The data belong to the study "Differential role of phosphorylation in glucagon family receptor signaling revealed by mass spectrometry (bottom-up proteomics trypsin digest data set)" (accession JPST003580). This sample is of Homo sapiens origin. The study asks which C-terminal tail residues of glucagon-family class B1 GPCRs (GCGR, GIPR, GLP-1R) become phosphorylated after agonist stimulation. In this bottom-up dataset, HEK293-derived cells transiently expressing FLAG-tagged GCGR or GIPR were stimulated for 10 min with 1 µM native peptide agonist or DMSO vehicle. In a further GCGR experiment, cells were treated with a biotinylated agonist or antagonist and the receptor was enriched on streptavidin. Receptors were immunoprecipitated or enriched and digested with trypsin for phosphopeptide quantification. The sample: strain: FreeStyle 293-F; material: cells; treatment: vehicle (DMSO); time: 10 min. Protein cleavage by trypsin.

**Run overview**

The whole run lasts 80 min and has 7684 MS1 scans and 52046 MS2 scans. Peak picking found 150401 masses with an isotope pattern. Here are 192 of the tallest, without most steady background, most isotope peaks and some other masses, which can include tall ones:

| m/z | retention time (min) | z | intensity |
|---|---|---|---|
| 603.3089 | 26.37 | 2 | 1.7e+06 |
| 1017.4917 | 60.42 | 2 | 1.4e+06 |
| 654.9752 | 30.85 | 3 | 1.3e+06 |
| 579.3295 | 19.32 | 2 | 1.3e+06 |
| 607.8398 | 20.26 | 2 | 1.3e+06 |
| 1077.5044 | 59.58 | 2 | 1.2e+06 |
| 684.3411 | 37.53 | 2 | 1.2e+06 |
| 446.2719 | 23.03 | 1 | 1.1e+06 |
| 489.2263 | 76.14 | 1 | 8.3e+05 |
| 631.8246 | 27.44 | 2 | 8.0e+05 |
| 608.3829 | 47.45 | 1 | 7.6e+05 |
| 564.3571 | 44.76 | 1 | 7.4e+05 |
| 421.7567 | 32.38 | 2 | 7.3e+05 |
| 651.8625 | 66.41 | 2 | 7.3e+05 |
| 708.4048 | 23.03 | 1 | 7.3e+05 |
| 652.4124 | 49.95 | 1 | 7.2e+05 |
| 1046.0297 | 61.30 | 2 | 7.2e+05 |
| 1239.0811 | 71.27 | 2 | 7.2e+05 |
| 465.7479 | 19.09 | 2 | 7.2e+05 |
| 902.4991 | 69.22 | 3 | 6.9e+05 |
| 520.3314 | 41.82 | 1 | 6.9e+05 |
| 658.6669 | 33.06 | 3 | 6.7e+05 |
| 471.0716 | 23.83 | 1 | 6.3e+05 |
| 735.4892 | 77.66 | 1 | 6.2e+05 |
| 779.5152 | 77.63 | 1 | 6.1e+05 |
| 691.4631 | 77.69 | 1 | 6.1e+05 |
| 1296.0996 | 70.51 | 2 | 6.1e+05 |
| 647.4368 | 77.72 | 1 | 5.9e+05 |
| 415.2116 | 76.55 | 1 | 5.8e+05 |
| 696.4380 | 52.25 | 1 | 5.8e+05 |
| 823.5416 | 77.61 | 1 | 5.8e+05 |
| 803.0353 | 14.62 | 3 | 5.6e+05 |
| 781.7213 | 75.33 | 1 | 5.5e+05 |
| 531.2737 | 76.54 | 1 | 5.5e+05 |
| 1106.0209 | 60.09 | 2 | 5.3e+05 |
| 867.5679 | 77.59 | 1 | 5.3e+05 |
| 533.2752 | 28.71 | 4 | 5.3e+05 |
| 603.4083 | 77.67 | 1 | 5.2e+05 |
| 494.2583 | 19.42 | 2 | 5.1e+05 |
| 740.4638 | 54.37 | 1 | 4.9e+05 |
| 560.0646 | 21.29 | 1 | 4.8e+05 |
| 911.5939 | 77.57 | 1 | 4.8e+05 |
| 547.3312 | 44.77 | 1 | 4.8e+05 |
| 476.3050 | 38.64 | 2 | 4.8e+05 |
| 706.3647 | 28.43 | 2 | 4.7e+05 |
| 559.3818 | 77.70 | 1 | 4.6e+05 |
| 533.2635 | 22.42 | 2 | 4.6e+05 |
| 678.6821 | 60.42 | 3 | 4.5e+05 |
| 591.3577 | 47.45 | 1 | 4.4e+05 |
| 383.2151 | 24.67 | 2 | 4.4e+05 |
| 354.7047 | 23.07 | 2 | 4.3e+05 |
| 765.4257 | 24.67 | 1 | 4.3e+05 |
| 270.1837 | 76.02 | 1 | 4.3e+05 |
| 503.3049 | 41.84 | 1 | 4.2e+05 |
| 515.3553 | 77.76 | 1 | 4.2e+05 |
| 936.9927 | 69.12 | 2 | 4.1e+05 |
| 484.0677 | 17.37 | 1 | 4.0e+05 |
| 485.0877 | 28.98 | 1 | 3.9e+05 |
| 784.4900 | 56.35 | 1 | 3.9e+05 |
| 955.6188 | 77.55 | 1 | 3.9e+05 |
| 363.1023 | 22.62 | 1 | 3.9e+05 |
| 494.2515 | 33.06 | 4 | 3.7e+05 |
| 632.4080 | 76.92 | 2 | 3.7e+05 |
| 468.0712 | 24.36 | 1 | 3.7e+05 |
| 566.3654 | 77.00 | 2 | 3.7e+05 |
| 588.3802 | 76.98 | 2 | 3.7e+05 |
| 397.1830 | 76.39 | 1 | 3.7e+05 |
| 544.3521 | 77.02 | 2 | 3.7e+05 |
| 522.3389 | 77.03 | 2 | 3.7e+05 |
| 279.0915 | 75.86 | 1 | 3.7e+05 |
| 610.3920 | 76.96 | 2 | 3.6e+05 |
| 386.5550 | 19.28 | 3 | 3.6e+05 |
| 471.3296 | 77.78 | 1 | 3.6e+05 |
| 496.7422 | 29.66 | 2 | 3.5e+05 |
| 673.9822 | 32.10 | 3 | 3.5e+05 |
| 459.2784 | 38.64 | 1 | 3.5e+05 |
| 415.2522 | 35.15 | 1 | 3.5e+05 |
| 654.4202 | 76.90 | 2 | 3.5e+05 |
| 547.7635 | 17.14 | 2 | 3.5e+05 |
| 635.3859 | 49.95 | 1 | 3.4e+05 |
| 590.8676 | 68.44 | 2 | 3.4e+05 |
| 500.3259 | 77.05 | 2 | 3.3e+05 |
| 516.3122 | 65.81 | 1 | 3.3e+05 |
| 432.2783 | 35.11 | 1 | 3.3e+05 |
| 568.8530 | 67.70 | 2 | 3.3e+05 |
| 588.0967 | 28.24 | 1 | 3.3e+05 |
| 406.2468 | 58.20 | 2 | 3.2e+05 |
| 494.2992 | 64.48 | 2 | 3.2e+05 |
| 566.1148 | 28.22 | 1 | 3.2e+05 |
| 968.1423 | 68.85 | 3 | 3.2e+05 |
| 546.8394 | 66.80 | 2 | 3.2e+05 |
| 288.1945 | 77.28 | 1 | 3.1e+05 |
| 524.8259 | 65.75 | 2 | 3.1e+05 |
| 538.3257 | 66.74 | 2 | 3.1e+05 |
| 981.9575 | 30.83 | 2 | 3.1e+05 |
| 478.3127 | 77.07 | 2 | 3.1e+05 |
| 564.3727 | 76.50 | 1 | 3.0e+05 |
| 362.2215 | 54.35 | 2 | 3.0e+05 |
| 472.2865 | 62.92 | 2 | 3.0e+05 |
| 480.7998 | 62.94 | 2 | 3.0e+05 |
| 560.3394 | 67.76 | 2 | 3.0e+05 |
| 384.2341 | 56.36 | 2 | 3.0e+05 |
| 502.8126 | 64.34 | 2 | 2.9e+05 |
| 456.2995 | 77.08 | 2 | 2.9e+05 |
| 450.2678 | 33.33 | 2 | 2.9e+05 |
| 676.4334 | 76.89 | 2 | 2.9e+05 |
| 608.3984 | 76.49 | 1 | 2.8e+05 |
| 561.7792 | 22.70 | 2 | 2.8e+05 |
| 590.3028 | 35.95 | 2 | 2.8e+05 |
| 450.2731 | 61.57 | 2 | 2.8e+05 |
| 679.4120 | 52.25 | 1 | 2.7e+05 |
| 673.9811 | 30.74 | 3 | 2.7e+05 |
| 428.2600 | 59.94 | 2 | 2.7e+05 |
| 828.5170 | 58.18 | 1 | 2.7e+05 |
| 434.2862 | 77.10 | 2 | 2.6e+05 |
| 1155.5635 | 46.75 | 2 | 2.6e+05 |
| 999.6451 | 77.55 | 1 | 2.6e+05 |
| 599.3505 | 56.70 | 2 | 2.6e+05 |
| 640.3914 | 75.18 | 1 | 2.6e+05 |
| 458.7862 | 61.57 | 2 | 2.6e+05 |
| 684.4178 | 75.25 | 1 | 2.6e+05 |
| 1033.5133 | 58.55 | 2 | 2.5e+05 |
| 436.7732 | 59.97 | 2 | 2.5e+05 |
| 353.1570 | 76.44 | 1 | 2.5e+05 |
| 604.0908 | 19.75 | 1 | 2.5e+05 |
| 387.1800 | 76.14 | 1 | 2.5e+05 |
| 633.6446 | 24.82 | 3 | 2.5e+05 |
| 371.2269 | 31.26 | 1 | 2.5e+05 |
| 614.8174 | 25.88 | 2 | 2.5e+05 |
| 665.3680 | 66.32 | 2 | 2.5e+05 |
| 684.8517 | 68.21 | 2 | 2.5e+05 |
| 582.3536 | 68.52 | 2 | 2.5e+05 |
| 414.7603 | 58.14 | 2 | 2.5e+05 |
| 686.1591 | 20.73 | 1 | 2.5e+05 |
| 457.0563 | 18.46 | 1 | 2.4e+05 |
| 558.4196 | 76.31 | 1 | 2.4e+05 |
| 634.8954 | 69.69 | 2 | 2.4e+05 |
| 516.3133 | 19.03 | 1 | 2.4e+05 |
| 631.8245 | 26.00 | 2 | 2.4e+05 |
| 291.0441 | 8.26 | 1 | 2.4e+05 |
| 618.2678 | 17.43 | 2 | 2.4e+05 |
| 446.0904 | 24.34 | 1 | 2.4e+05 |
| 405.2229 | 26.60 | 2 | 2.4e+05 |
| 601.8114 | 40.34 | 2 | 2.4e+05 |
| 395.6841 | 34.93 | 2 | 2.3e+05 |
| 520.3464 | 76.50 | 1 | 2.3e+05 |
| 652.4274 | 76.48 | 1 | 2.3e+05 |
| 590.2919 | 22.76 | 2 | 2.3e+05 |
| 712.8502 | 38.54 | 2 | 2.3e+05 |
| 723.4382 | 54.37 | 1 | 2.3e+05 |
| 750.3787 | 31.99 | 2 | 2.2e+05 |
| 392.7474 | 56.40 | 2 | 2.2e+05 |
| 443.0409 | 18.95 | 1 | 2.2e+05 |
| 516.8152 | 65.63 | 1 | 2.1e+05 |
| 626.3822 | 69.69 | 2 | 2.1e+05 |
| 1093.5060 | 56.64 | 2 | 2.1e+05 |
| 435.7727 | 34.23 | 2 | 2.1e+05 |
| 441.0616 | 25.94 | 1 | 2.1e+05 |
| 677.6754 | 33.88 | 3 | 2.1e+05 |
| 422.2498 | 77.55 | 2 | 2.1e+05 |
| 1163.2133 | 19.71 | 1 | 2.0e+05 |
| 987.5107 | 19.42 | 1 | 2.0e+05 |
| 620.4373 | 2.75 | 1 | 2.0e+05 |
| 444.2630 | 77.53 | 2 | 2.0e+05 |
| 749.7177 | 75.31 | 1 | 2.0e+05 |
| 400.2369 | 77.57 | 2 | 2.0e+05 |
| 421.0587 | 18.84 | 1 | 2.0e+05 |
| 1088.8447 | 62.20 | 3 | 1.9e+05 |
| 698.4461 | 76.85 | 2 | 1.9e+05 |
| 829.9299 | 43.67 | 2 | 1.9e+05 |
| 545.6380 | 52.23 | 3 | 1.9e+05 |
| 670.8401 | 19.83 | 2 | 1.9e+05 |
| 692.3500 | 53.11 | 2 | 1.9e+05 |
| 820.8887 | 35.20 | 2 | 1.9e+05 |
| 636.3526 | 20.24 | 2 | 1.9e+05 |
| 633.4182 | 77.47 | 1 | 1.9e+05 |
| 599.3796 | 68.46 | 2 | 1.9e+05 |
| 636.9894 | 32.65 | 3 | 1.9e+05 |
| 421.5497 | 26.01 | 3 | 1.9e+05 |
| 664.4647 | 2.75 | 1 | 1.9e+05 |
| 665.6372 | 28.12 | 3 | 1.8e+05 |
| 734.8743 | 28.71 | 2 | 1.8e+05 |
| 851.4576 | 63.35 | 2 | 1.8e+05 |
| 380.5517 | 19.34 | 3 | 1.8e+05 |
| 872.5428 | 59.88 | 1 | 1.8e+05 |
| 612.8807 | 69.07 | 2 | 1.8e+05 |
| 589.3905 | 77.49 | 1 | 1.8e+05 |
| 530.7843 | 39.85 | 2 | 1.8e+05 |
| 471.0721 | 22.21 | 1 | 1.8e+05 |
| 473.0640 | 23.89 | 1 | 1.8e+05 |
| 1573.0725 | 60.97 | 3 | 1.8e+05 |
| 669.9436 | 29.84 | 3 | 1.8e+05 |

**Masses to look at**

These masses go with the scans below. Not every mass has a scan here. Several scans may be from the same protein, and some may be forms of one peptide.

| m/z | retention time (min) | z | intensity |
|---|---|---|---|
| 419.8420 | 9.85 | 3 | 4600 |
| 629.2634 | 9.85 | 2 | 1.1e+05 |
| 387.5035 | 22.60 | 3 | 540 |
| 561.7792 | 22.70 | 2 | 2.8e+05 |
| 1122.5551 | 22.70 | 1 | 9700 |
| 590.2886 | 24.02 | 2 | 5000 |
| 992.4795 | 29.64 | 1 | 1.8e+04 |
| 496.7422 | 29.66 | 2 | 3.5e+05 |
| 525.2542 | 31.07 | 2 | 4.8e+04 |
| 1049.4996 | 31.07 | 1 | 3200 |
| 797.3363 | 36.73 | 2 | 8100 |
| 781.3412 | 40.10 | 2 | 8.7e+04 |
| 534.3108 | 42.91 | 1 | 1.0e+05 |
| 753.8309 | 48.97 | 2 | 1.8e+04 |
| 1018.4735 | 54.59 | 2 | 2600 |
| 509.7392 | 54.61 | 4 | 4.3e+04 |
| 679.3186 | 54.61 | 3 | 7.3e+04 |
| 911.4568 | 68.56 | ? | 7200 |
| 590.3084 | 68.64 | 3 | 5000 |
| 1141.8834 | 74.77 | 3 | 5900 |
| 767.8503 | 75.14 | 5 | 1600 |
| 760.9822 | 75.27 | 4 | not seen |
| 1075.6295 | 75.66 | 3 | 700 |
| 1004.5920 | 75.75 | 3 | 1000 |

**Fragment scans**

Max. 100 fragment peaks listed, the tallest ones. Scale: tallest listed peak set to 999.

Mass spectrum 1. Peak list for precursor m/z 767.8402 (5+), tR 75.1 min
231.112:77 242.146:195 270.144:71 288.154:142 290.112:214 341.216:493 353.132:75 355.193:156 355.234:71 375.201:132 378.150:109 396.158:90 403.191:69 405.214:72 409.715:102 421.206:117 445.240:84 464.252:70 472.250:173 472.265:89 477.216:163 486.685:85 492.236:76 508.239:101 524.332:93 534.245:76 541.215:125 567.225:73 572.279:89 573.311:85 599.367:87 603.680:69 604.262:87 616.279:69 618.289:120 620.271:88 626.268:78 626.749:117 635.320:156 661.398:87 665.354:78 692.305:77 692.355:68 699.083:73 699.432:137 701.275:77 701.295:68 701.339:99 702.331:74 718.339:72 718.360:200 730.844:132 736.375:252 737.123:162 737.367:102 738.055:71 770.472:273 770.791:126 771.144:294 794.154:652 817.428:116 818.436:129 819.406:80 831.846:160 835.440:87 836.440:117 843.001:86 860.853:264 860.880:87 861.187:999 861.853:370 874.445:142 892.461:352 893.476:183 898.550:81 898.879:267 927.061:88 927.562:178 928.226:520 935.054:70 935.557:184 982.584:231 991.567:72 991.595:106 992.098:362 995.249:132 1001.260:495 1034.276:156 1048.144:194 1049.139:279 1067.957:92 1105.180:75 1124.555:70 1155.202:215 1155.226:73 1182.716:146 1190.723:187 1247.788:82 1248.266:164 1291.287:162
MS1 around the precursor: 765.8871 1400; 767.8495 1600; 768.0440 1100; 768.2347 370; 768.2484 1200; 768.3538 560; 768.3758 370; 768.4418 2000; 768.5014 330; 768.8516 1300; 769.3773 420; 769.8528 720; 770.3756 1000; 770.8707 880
Peptide: LQVMYTVGYSLSLATLLLALLILSLFRRLHC[+57.0215]TR 0.99
From: Gastric inhibitory polypeptide receptor (GIPR, P48546)
Assigned peaks: 573.311 is y8^2 | 843.001 is y13^2 | 935.054 is y15^2 | 991.595 is y16^2 | 661.398 is y16^3 | 1048.144 is y17^2 | 699.083 is y17^3 | 1155.202 is y19^2 | 770.472 is y19^3 | 1190.723 is y20^2 | 794.154 is y20^3 | 831.846 is y21^3 | 860.853 is y22^3 | 898.550 is y23^3 | 927.562 is y24^3 | 242.146 is b2 | 341.216 is b3 | 472.265 is b4 | 635.320 is b5 | 736.375 is b6 | 835.440 is b7 | 892.461 is b8 | 982.584 is y16-18^2 | 618.289 is b5-17 | 718.360 is b6-18 | 817.428 is b7-18 | 874.445 is b8-18 | 1124.555 is b10-18 | 270.144 is int SLS-18 | 288.154 is int SLS | 378.150 is int MYT-18 | 396.158 is int MYT | 421.206 is int YTVG

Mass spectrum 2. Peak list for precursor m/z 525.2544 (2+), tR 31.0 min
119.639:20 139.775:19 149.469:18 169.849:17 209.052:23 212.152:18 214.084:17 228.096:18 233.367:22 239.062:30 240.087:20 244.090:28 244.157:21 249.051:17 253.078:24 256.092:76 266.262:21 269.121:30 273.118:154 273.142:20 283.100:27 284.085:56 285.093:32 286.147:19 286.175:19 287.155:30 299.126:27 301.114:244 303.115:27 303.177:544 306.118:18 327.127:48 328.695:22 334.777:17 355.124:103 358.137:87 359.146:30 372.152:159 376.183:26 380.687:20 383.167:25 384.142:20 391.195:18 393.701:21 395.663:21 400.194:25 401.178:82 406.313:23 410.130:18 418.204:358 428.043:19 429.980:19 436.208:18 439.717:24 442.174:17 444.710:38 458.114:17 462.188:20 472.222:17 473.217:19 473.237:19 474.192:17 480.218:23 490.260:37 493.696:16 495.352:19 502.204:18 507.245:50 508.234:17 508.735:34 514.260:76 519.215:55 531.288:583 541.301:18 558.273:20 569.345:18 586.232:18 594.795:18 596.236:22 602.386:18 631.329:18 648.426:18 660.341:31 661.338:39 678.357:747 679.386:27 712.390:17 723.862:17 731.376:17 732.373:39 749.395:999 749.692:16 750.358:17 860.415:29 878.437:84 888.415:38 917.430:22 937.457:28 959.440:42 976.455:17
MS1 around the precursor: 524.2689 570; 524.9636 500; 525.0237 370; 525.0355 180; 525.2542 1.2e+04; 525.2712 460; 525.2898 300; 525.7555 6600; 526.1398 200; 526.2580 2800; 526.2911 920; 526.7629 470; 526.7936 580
Peptide: [+57.0215]-NEAFLDQR 0.90
From: Gastric inhibitory polypeptide receptor (GIPR, P48546)
Assigned peaks: 303.177 is y2 | 418.204 is y3 | 531.288 is y4 | 678.357 is y5 | 749.395 is y6 | 878.437 is y7 | 439.717 is y7^2 | 301.114 is b2 | 372.152 is b3 | 519.215 is b4 | 400.194 is y3-18 | 401.178 is y3-17 | 514.260 is y4-17 | 660.341 is y5-18 | 731.376 is y6-18 | 732.373 is y6-17 | 283.100 is b2-18 | 284.085 is b2-17 | 355.124 is b3-17 | 273.118 is a2 | 244.090 is int DQ | 376.183 is int FLD

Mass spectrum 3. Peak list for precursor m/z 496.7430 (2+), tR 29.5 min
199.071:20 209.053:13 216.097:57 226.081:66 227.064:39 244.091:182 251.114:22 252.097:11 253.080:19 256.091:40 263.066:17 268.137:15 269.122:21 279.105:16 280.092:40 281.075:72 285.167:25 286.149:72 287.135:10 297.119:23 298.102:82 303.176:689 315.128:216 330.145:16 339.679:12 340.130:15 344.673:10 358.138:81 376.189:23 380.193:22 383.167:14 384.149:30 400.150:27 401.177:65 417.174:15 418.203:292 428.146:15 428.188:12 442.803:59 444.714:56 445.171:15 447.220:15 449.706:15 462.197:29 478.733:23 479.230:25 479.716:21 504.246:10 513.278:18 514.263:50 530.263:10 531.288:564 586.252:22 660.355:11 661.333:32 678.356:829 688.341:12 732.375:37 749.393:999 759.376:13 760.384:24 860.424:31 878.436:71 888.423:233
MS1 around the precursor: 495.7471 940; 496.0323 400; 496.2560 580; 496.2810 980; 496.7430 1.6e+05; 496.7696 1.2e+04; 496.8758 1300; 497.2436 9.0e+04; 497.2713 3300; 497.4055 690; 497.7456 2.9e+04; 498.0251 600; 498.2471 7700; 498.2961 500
Against scan 2, the neutral mass is about 57.02 Da lighter. Shared peaks include that scan's y2, y3, y4, y5, y6 and y7. Shifted by that mass: scan 2's b2 to 244.091, b3 to 315.128, b4 to 462.197.
Peptide: NEAFLDQR 0.99
From: Gastric inhibitory polypeptide receptor (GIPR, P48546)
Assigned peaks: 303.176 is y2 | 418.203 is y3 | 531.288 is y4 | 678.356 is y5 | 339.679 is y5^2 | 749.393 is y6 | 878.436 is y7 | 244.091 is b2 | 315.128 is b3 | 462.197 is b4 | 285.167 is y2-18 | 286.149 is y2-17 | 401.177 is y3-17 | 513.278 is y4-18 | 514.263 is y4-17 | 661.333 is y5-17 | 732.375 is y6-17 | 860.424 is y7-18 | 226.081 is b2-18 | 227.064 is b2-17 | 297.119 is b3-18 | 298.102 is b3-17 | 445.171 is b4-17 | 216.097 is a2 | 287.135 is a3 | 447.220 is int AFLD | 504.246 is int FLDQ

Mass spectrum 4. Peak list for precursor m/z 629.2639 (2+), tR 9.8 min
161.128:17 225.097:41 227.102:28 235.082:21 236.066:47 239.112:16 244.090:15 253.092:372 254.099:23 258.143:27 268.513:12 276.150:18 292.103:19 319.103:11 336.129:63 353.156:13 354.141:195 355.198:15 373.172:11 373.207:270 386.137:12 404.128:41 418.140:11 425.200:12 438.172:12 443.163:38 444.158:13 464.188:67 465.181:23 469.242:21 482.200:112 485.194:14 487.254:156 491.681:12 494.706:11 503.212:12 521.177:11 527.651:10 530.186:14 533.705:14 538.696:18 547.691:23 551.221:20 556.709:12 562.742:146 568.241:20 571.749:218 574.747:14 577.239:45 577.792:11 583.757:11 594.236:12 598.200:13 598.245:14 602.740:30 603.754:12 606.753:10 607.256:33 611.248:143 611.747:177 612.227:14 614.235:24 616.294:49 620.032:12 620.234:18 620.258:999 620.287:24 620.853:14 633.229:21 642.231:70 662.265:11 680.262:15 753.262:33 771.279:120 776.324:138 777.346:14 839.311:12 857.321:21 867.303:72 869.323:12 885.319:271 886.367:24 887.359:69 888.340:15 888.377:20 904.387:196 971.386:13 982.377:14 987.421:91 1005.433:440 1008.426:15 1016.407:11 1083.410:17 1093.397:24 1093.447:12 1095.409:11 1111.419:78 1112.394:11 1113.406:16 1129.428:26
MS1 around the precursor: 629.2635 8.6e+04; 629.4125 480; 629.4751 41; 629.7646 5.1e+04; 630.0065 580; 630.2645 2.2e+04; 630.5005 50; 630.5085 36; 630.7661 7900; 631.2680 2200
Peptide: DHTQC[+57.0215]ENPEK 0.99
From: Gastric inhibitory polypeptide receptor (GIPR, P48546)
Assigned peaks: 276.150 is y2 | 373.207 is y3 | 487.254 is y4 | 616.294 is y5 | 776.324 is y6 | 904.387 is y7 | 1005.433 is y8 | 503.212 is y8^2 | 571.749 is y9^2 | 253.092 is b2 | 354.141 is b3 | 482.200 is b4 | 642.231 is b5 | 771.279 is b6 | 386.137 is b6^2 | 885.319 is b7 | 443.163 is b7^2 | 982.377 is b8 | 491.681 is b8^2 | 1111.419 is b9 | 258.143 is y2-18 | 355.198 is y3-18 | 469.242 is y4-18 | 886.367 is y7-18 | 887.359 is y7-17 | 987.421 is y8-18 | 494.706 is y8-17^2 | 562.742 is y9-18^2 | 235.082 is b2-18 | 336.129 is b3-18 | 464.188 is b4-18 | 465.181 is b4-17 | 753.262 is b6-18 | 867.303 is b7-18 | 1093.397 is b9-18 | 547.691 is b9-17^2 | 225.097 is a2 | 614.235 is a5 | 857.321 is a7 | 1083.410 is a9 | 620.258 is prec-18^2 | 227.102 is int PE | 239.112 is int HT | 418.140 is int QC[+57.0215]E

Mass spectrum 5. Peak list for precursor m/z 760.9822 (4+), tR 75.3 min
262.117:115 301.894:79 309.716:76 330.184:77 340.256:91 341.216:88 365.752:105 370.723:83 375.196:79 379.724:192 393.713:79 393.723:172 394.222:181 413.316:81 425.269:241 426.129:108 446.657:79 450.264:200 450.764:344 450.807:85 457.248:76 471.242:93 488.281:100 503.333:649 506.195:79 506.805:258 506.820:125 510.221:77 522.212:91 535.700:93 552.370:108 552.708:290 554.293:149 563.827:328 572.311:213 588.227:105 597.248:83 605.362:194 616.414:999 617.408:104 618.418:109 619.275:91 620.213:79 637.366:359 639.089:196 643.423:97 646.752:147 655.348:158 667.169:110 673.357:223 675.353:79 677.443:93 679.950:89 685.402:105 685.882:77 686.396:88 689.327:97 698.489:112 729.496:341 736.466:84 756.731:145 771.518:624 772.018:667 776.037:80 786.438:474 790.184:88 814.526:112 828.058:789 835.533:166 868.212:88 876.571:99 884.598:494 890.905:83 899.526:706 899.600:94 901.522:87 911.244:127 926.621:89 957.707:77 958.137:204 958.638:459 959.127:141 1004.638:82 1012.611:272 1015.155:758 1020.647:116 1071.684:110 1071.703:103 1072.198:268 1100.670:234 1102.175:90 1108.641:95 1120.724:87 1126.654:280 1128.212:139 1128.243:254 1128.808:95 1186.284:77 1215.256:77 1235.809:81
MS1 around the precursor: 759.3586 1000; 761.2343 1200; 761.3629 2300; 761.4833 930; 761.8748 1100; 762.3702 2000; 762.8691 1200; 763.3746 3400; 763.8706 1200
Peptide: TPILM[+15.9949]TILINFLIFIRILGILLSKLR 0.90; else PTILM[+15.9949]TILINFLIFIRILGILLSKLR 0.05
From: Gastric inhibitory polypeptide receptor (GIPR, P48546)
Assigned peaks under the best match: 503.333 is y4 | 616.414 is y5 | 729.496 is y6 | 899.600 is y8 | 771.518 is y13^2 | 828.058 is y14^2 | 552.370 is y14^3 | 884.598 is y15^2 | 958.137 is y16^2 | 639.089 is y16^3 | 1015.155 is y17^2 | 1071.703 is y18^2 | 1128.243 is y19^2 | 790.184 is y20^3 | 425.269 is b4 | 572.311 is b5 | 673.357 is b6 | 786.438 is b7 | 899.526 is b8 | 1012.611 is b9 | 1126.654 is b10 | 554.293 is b5-18 | 655.348 is b6-18 | 835.533 is b8-64 | 1108.641 is b10-18 | 756.731 is prec-17^4 | 262.117 is int NF | 341.216 is int LIN | 772.018 is y13^2 isotope | 958.638 is y16^2 isotope

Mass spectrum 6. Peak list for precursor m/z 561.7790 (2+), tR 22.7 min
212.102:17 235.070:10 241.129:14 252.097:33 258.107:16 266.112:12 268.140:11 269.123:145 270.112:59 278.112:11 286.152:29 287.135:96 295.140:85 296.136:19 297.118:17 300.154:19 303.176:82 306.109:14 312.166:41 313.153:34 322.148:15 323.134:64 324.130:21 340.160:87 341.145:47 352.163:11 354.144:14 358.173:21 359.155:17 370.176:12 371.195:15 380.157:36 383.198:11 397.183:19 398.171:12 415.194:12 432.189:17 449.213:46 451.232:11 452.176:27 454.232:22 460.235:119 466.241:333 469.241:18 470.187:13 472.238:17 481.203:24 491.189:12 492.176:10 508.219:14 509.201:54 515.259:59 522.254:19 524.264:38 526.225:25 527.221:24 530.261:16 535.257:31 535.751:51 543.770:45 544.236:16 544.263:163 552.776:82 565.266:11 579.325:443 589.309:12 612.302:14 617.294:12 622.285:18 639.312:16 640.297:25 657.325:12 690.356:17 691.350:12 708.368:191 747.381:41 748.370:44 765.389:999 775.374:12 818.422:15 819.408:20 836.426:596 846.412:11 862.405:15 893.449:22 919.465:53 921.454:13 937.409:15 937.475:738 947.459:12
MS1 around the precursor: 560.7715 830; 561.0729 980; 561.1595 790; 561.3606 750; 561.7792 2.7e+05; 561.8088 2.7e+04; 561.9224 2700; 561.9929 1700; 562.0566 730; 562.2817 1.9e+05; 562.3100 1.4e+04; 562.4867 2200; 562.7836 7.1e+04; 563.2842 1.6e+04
Peptide: GQTAGELYQR 0.99
From: Gastric inhibitory polypeptide receptor (GIPR, P48546)
Assigned peaks: 303.176 is y2 | 466.241 is y3 | 579.325 is y4 | 708.368 is y5 | 765.389 is y6 | 383.198 is y6^2 | 836.426 is y7 | 937.475 is y8 | 469.241 is y8^2 | 287.135 is b3 | 358.173 is b4 | 415.194 is b5 | 544.236 is b6 | 657.325 is b7 | 286.152 is y2-17 | 449.213 is y3-17 | 690.356 is y5-18 | 747.381 is y6-18 | 748.370 is y6-17 | 818.422 is y7-18 | 919.465 is y8-18 | 460.235 is y8-18^2 | 524.264 is y9-18^2 | 269.123 is b3-18 | 340.160 is b4-18 | 341.145 is b4-17 | 397.183 is b5-18 | 398.171 is b5-17 | 526.225 is b6-18 | 639.312 is b7-18 | 640.297 is b7-17 | 552.776 is prec-18^2 | 258.107 is int AGE | 300.154 is int GEL | 359.155 is int TAGE | 371.195 is int AGEL

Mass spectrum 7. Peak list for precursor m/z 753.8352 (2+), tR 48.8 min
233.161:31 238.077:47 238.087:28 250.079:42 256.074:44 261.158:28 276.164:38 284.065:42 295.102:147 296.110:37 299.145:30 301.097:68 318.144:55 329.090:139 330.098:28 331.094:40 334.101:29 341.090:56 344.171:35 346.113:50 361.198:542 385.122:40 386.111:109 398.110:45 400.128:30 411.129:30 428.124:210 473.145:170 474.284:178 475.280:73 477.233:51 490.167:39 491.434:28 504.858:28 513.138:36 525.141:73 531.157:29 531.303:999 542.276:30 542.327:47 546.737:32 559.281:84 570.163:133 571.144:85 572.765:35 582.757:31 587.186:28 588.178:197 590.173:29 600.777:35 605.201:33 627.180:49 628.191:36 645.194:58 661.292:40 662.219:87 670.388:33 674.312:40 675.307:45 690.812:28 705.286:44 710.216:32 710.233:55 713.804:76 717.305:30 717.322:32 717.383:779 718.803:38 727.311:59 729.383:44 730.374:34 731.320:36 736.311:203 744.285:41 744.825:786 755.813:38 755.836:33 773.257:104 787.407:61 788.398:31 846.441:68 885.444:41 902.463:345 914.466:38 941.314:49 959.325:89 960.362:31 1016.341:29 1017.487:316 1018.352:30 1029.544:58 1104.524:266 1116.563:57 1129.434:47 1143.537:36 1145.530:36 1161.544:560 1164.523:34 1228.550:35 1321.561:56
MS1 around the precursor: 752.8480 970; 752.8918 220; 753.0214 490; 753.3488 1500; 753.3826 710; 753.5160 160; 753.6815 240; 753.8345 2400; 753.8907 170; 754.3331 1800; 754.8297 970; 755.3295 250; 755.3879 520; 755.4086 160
Peptide: [+57.0215]-QC[+57.0215]GSDGQWGLWR 0.30; else other 0.70
From: Gastric inhibitory polypeptide receptor (GIPR, P48546), if the peptide is right
Assigned peaks: 361.198 is y2 | 474.284 is y3 | 531.303 is y4 | 717.383 is y5 | 902.463 is y7 | 1017.487 is y8 | 1104.524 is y9 | 1161.544 is y10 | 1321.561 is y11 | 661.292 is y11^2 | 346.113 is b2 | 490.167 is b4 | 605.201 is b5 | 662.219 is b6 | 344.171 is y2-17 | 885.444 is y7-17 | 1143.537 is y10-18 | 572.765 is y10-17^2 | 329.090 is b2-17 | 385.122 is b3-18 | 386.111 is b3-17 | 473.145 is b4-17 | 587.186 is b5-18 | 588.178 is b5-17 | 645.194 is b6-17 | 773.257 is b7-17 | 959.325 is b8-17 | 1016.341 is b9-17 | 1129.434 is b10-17 | 744.825 is prec-18^2

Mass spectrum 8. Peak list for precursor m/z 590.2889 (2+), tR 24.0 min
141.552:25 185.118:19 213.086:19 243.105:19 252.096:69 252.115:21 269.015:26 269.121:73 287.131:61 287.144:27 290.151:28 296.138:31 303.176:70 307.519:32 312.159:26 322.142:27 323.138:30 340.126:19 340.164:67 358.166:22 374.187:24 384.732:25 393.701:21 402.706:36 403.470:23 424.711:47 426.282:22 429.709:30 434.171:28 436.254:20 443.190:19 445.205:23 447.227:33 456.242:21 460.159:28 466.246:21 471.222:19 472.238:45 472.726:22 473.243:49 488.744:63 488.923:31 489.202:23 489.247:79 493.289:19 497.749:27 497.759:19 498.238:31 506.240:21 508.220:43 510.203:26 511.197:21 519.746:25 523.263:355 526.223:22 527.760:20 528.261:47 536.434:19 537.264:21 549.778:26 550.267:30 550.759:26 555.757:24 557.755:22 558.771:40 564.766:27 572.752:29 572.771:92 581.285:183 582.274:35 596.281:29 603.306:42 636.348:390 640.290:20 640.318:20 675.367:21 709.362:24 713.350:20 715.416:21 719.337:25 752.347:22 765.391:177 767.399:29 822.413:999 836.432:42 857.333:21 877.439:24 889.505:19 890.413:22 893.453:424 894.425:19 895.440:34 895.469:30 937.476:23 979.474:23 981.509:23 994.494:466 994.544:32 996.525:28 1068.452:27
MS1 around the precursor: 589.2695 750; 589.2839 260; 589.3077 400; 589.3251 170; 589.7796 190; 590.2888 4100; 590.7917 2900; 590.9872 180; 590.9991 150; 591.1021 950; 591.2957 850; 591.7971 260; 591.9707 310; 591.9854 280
Peptide: unidentified

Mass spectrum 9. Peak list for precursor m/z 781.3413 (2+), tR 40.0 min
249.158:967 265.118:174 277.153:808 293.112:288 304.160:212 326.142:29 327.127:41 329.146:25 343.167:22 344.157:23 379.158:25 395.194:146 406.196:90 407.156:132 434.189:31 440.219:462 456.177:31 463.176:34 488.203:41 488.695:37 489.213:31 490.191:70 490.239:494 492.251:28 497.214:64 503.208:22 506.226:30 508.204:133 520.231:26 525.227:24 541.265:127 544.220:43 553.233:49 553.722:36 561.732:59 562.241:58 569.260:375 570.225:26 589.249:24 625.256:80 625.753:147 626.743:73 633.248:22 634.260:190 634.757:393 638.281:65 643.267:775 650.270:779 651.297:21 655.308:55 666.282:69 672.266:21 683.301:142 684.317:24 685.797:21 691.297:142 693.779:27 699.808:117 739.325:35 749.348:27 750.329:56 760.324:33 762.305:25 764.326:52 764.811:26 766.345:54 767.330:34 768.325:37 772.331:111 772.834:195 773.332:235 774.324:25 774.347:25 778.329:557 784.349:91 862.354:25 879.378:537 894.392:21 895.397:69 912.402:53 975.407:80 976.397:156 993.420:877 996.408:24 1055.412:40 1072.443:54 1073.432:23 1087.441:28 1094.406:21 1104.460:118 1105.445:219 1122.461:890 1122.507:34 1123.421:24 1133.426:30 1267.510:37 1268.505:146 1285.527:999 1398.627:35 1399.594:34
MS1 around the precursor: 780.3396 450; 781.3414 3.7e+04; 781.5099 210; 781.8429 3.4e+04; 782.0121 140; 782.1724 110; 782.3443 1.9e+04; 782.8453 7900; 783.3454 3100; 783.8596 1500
Peptide: YLYENTQC[+57.0215]WER 0.99
From: Gastric inhibitory polypeptide receptor (GIPR, P48546)
Assigned peaks: 304.160 is y2 | 490.239 is y3 | 650.270 is y4 | 778.329 is y5 | 879.378 is y6 | 993.420 is y7 | 497.214 is y7^2 | 1122.461 is y8 | 561.732 is y8^2 | 1285.527 is y9 | 643.267 is y9^2 | 699.808 is y10^2 | 277.153 is b2 | 440.219 is b3 | 569.260 is b4 | 683.301 is b5 | 784.349 is b6 | 912.402 is b7 | 1072.443 is b8 | 633.248 is y4-17 | 760.324 is y5-18 | 862.354 is y6-17 | 975.407 is y7-18 | 976.397 is y7-17 | 488.203 is y7-18^2 | 488.695 is y7-17^2 | 1104.460 is y8-18 | 1105.445 is y8-17 | 1267.510 is y9-18 | 1268.505 is y9-17 | 634.260 is y9-18^2 | 634.757 is y9-17^2 | 691.297 is y10-17^2 | 666.282 is b5-17 | 766.345 is b6-18 | 767.330 is b6-17 | 894.392 is b7-18 | 1055.412 is b8-17 | 249.158 is a2 | 541.265 is a4 | 655.308 is a5 | 772.331 is prec-18^2 | 772.834 is prec-17^2 | 265.118 is int YE-28 | 293.112 is int YE | 326.142 is int NTQ-18 | 344.157 is int NTQ | 406.196 is int LYE | 407.156 is int YEN | 508.204 is int YENT | 773.332 is prec-17^2 isotope

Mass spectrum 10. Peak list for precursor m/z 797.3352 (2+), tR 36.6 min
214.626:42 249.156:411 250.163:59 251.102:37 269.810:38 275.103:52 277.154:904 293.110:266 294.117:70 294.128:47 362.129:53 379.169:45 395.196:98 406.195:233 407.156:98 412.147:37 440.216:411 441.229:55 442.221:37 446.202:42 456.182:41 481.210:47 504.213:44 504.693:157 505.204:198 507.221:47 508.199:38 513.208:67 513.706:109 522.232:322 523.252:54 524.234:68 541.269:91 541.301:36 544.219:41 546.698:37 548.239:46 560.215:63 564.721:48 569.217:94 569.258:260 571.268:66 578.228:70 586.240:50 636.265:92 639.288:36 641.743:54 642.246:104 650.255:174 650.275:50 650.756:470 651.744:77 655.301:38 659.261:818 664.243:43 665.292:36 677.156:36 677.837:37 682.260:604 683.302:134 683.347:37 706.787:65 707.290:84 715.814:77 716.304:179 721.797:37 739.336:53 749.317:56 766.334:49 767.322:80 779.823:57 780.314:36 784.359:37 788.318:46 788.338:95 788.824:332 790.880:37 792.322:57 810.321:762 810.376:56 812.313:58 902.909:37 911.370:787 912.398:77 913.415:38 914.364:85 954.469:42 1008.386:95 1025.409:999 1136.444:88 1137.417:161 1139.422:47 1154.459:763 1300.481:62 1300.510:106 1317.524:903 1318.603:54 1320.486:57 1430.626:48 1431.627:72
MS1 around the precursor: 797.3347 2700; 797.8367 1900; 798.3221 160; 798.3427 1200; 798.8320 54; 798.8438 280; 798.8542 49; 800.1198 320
Compared with scan 9, this peptide measures about 31.99 Da heavier. The peaks in common include scan 9's b2, b3, b4, b5, b6 and b7. Moved by the same mass: scan 9's y3 to 522.232, y4 to 682.260, y5 to 810.321, y6 to 911.370, y7 to 1025.409.
Peptide: YLYENTQC[+57.0215]W[+31.9898]ER 0.85; else other 0.15
From: Gastric inhibitory polypeptide receptor (GIPR, P48546)
Assigned peaks: 522.232 is y3 | 682.260 is y4 | 810.321 is y5 | 911.370 is y6 | 456.182 is y6^2 | 1025.409 is y7 | 513.208 is y7^2 | 1154.459 is y8 | 1317.524 is y9 | 659.261 is y9^2 | 1430.626 is y10 | 715.814 is y10^2 | 277.154 is b2 | 440.216 is b3 | 569.258 is b4 | 683.302 is b5 | 784.359 is b6 | 912.398 is b7 | 504.213 is y3-18 | 505.204 is y3-17 | 664.243 is y4-18 | 792.322 is y5-18 | 1008.386 is y7-17 | 504.693 is y7-17^2 | 1136.444 is y8-18 | 1137.417 is y8-17 | 569.217 is y8-17^2 | 1300.481 is y9-17 | 650.255 is y9-18^2 | 650.756 is y9-17^2 | 706.787 is y10-18^2 | 707.290 is y10-17^2 | 665.292 is b5-18 | 766.334 is b6-18 | 767.322 is b6-17 | 249.156 is a2 | 788.338 is prec-18^2 | 788.824 is prec-17^2 | 406.195 is int LYE | 407.156 is int YEN | 1431.627 is y10 isotope

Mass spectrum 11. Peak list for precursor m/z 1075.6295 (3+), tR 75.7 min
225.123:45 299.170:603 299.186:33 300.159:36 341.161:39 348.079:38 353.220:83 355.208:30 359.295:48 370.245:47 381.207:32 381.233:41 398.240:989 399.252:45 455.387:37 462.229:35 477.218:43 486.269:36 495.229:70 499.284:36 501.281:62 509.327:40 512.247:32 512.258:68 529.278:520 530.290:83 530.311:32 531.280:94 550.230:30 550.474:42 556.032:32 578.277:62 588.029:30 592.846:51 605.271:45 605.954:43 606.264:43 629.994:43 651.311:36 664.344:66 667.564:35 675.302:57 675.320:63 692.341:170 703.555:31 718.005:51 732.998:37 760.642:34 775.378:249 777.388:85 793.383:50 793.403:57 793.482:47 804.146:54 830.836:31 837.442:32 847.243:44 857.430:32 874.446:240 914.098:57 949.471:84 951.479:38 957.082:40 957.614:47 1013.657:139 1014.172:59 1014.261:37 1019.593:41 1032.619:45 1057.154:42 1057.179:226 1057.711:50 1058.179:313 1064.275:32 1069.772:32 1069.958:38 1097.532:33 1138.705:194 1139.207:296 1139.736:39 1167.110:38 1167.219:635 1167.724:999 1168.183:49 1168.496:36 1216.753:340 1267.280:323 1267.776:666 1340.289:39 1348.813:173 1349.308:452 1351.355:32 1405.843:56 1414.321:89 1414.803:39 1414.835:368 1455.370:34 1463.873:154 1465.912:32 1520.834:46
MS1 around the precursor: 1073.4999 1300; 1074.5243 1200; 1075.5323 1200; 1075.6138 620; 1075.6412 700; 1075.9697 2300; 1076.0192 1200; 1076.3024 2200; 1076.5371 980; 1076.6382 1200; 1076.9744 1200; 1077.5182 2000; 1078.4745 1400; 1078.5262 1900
Peptide: [+57.0215]-LQVMYTVGYSLSLATLLLALLILSLFRR 0.40; else other 0.60
From: Gastric inhibitory polypeptide receptor (GIPR, P48546), if the peptide is right
Assigned peaks: 509.327 is y8^2 | 1013.657 is y18^2 | 1057.179 is y19^2 | 1138.705 is y20^2 | 1167.219 is y21^2 | 1216.753 is y22^2 | 1267.280 is y23^2 | 1348.813 is y24^2 | 1414.321 is y25^2 | 1463.873 is y26^2 | 299.170 is b2 | 398.240 is b3 | 529.278 is b4 | 692.341 is b5 | 793.383 is b6 | 949.471 is b8 | 1340.289 is y24-17^2 | 1455.370 is y26-17^2 | 381.207 is b3-17 | 512.258 is b4-17 | 675.320 is b5-17 | 775.378 is b6-18 | 874.446 is b7-18 | 370.245 is a3 | 501.281 is a4 | 664.344 is a5 | 1069.958 is prec-17^3 | 495.229 is int VMYT | 1139.207 is y20^2 isotope | 1167.724 is y21^2 isotope | 1267.776 is y23^2 isotope | 1349.308 is y24^2 isotope

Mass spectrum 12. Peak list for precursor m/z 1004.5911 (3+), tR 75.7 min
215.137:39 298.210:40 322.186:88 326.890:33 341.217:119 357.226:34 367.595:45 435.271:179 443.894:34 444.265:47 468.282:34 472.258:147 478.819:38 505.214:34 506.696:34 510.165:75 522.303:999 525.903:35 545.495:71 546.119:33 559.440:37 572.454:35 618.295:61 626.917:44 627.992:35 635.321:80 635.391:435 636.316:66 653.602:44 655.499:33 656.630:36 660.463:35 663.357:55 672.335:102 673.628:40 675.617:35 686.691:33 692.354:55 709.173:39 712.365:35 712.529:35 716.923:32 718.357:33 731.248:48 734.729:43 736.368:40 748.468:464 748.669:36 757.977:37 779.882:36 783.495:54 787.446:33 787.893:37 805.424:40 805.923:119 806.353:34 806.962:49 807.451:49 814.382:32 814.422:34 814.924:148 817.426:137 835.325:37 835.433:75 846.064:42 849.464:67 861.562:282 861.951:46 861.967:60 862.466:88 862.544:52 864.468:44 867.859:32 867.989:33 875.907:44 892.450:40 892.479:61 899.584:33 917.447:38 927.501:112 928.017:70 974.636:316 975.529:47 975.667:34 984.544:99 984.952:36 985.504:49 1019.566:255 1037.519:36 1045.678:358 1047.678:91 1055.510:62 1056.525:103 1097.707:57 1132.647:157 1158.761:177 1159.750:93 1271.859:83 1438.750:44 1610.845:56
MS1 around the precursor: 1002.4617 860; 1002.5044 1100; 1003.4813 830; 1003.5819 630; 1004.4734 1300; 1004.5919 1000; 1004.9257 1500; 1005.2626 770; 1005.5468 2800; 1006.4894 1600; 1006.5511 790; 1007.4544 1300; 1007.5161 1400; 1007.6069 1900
Against scan 1, this peptide measures about 823.41 Da lighter. The peaks in common include that scan's b3, b4, b5, b6, b7 and b8.
Peptide: LQVMYTVGYSLSLATLLLALLILSLFR 0.99
From: Gastric inhibitory polypeptide receptor (GIPR, P48546)
Assigned peaks: 322.186 is y2 | 435.271 is y3 | 522.303 is y4 | 635.391 is y5 | 748.468 is y6 | 861.562 is y7 | 974.636 is y8 | 1045.678 is y9 | 1158.761 is y10 | 1271.859 is y11 | 341.217 is b3 | 472.258 is b4 | 635.321 is b5 | 736.368 is b6 | 835.433 is b7 | 892.450 is b8 | 1055.510 is b9 | 478.819 is y8-18^2 | 618.295 is b5-17 | 718.357 is b6-18 | 817.426 is b7-18 | 1037.519 is b9-18 | 444.265 is a4 | 864.468 is a8 | 215.137 is int TL | 298.210 is int LLA

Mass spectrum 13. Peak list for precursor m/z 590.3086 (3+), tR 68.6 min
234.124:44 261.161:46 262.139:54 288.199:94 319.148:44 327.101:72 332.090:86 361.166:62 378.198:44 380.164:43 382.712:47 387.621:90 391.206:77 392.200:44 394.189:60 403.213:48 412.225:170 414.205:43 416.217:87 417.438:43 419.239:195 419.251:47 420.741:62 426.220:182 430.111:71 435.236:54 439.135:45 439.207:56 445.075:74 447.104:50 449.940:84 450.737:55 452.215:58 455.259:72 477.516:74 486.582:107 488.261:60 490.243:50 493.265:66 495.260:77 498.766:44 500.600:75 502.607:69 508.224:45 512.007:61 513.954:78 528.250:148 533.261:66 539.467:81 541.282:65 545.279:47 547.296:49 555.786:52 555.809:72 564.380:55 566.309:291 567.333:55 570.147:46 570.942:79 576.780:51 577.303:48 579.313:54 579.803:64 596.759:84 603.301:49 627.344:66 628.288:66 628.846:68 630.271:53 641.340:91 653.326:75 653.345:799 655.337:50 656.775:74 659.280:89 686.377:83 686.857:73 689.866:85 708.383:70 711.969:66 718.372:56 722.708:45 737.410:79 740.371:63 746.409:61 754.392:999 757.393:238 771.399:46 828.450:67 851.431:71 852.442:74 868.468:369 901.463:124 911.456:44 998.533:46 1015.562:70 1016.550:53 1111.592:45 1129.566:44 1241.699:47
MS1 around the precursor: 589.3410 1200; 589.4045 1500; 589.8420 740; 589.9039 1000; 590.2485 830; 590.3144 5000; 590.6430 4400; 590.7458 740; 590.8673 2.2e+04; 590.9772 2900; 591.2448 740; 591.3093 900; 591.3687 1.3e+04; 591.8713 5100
Peptide: NYIHINLFTSFMLR 0.99
From: Gastric inhibitory polypeptide receptor (GIPR, P48546)
Assigned peaks: 288.199 is y2 | 419.239 is y3 | 566.309 is y4 | 653.345 is y5 | 754.392 is y6 | 901.463 is y7 | 689.866 is y11^2 | 746.409 is y12^2 | 528.250 is b4 | 641.340 is b5 | 378.198 is b6^2 | 868.468 is b7 | 498.766 is y8-18^2 | 555.786 is y9-18^2 | 737.410 is y12-18^2 | 851.431 is b7-17 | 426.220 is b7-17^2 | 261.161 is int LF | 392.200 is int FML | 852.442 is b7-17 isotope

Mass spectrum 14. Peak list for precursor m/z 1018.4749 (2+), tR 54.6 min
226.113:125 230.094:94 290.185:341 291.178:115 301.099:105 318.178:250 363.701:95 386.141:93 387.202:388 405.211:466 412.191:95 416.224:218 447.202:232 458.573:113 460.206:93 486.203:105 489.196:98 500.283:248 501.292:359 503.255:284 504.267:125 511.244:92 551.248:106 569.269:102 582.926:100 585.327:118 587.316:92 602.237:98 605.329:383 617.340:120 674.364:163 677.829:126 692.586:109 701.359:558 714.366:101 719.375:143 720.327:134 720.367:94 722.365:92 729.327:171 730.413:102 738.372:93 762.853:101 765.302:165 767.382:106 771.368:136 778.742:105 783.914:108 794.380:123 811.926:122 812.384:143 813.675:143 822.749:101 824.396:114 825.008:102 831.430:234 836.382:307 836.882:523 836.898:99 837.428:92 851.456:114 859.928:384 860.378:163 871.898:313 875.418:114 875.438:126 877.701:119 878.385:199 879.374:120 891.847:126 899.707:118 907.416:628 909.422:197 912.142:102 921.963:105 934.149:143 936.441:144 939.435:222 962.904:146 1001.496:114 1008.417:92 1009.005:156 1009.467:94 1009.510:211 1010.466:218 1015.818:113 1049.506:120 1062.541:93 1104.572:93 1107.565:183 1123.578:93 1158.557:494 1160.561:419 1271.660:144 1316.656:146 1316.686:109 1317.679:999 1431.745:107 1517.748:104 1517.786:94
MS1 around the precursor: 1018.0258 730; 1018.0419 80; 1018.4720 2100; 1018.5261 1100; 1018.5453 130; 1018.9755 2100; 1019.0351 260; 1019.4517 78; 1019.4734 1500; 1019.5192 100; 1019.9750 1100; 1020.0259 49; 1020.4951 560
Peptide: ASC[+57.0215]PWYLPWHHHVAAGF 0.99
From: Gastric inhibitory polypeptide receptor (GIPR, P48546)
Assigned peaks: 738.372 is y7 | 875.418 is y8 | 1158.557 is y10 | 1271.660 is y11 | 939.435 is y15^2 | 602.237 is b5 | 765.302 is b6 | 878.385 is b7 | 836.382 is b13^2 | 871.898 is b14^2 | 907.416 is b15^2 | 301.099 is b3-18 | 860.378 is b7-18 | 1009.467 is prec-18^2 | 836.882 is b13^2 isotope

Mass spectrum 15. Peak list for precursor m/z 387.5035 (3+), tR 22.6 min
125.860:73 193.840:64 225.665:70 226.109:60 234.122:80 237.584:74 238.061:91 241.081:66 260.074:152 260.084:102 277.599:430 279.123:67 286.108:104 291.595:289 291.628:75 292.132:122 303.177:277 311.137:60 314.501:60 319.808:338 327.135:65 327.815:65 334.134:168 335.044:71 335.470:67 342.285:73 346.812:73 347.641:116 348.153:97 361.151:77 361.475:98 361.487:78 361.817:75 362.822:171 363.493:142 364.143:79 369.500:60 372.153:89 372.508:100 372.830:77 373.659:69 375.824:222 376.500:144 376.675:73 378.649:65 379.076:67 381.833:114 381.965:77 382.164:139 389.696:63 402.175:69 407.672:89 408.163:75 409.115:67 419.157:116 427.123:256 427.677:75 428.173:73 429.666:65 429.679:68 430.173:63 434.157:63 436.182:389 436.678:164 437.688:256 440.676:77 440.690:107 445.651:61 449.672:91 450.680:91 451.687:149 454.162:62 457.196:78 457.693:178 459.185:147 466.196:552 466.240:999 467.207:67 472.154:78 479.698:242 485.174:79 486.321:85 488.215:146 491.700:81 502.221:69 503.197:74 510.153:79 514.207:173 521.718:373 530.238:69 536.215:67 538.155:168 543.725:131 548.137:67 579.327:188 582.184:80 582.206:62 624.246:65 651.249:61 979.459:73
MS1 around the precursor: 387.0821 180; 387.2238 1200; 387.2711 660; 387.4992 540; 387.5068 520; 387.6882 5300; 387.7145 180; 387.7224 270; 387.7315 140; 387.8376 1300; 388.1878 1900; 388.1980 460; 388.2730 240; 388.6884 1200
Relative to scan 6, the neutral mass is about 37.95 Da heavier. Shared peaks include that scan's y2, y3 and y4. Moved by the same mass, divided by the ion's charge: that scan's b6 to 582.184, y6^2 to 402.175, y8^2 to 488.215.
Peptide: GQTAGELYQR with a calcium ion in place of two protons (+37.947 Da); the site is not settled 0.90
From: Gastric inhibitory polypeptide receptor (GIPR, P48546)
Assigned peaks: 303.177 is y2 | 466.240 is y3 | 579.327 is y4 | 373.659 is y5^2 | 402.175 is y6^2 | 437.688 is y7^2 | 292.132 is y7^3 | 488.215 is y8^2 | 582.184 is b6 | 479.698 is y8-17^2 | 543.725 is y9-17^2 | 381.833 is prec-17^3 | 382.164 is prec-17^3 isotope

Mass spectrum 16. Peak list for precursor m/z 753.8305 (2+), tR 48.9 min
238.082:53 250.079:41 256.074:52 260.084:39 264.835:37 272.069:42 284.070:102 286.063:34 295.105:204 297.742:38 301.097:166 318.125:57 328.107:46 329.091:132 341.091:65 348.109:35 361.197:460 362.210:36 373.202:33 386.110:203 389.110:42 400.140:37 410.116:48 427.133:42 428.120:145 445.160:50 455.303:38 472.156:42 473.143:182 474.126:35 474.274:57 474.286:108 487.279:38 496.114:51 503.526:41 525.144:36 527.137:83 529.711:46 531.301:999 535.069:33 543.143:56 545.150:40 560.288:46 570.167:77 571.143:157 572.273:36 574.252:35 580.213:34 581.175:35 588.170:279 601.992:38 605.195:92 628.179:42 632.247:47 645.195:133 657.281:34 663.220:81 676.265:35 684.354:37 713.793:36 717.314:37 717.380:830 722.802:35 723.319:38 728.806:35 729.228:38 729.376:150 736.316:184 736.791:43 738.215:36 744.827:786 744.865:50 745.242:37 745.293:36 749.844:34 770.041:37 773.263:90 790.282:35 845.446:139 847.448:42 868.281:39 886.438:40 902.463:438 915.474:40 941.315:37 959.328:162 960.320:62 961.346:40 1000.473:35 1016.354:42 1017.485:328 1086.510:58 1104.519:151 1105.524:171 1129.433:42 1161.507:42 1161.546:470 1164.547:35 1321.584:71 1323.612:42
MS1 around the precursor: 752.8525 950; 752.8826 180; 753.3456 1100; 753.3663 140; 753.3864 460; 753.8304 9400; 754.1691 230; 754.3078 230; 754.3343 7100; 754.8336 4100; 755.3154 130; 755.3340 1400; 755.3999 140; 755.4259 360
Peptide: unknown

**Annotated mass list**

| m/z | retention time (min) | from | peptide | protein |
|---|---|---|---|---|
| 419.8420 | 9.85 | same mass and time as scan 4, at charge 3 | DHTQC[+57.0215]ENPEK | GIPR |
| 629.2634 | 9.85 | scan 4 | DHTQC[+57.0215]ENPEK | GIPR |
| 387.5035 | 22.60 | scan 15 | GQTAGELYQR with a calcium ion in place of two protons (+37.947 Da); the site is not settled | GIPR |
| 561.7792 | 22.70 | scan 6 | GQTAGELYQR | GIPR |
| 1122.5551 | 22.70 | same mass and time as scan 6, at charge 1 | GQTAGELYQR | GIPR |
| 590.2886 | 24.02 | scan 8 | no label | - |
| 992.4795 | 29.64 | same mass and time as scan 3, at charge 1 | NEAFLDQR | GIPR |
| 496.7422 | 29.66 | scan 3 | NEAFLDQR | GIPR |
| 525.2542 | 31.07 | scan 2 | [+57.0215]-NEAFLDQR | GIPR |
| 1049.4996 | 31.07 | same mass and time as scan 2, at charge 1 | [+57.0215]-NEAFLDQR | GIPR |
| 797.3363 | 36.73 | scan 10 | YLYENTQC[+57.0215]W[+31.9898]ER | GIPR |
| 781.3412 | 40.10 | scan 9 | YLYENTQC[+57.0215]WER | GIPR |
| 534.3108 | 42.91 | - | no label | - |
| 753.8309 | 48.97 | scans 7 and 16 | [+57.0215]-QC[+57.0215]GSDGQWGLWR (only a guess) | GIPR, if the peptide is right |
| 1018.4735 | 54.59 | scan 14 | ASC[+57.0215]PWYLPWHHHVAAGF | GIPR |
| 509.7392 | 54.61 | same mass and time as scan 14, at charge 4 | ASC[+57.0215]PWYLPWHHHVAAGF | GIPR |
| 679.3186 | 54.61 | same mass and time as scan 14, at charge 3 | ASC[+57.0215]PWYLPWHHHVAAGF | GIPR |
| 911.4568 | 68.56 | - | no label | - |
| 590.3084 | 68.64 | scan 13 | NYIHINLFTSFMLR | GIPR |
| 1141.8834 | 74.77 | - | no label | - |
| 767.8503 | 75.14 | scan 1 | LQVMYTVGYSLSLATLLLALLILSLFRRLHC[+57.0215]TR | GIPR |
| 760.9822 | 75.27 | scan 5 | TPILM[+15.9949]TILINFLIFIRILGILLSKLR | GIPR |
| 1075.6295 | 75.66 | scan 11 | [+57.0215]-LQVMYTVGYSLSLATLLLALLILSLFRR (only a guess) | GIPR, if the peptide is right |
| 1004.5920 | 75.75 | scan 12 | LQVMYTVGYSLSLATLLLALLILSLFR | GIPR |

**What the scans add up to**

- Scans 1, 2, 3, 4, 5, 6, 9, 10, 12, 13, 14 and 15: 9 peptides of Gastric inhibitory polypeptide receptor (GIPR, P48546). These scans cover residues 29-38, 82-98, 114-131, 137-183, 279-289 and 301-326 of its 466 residues. Scans 7 and 11 may belong here too.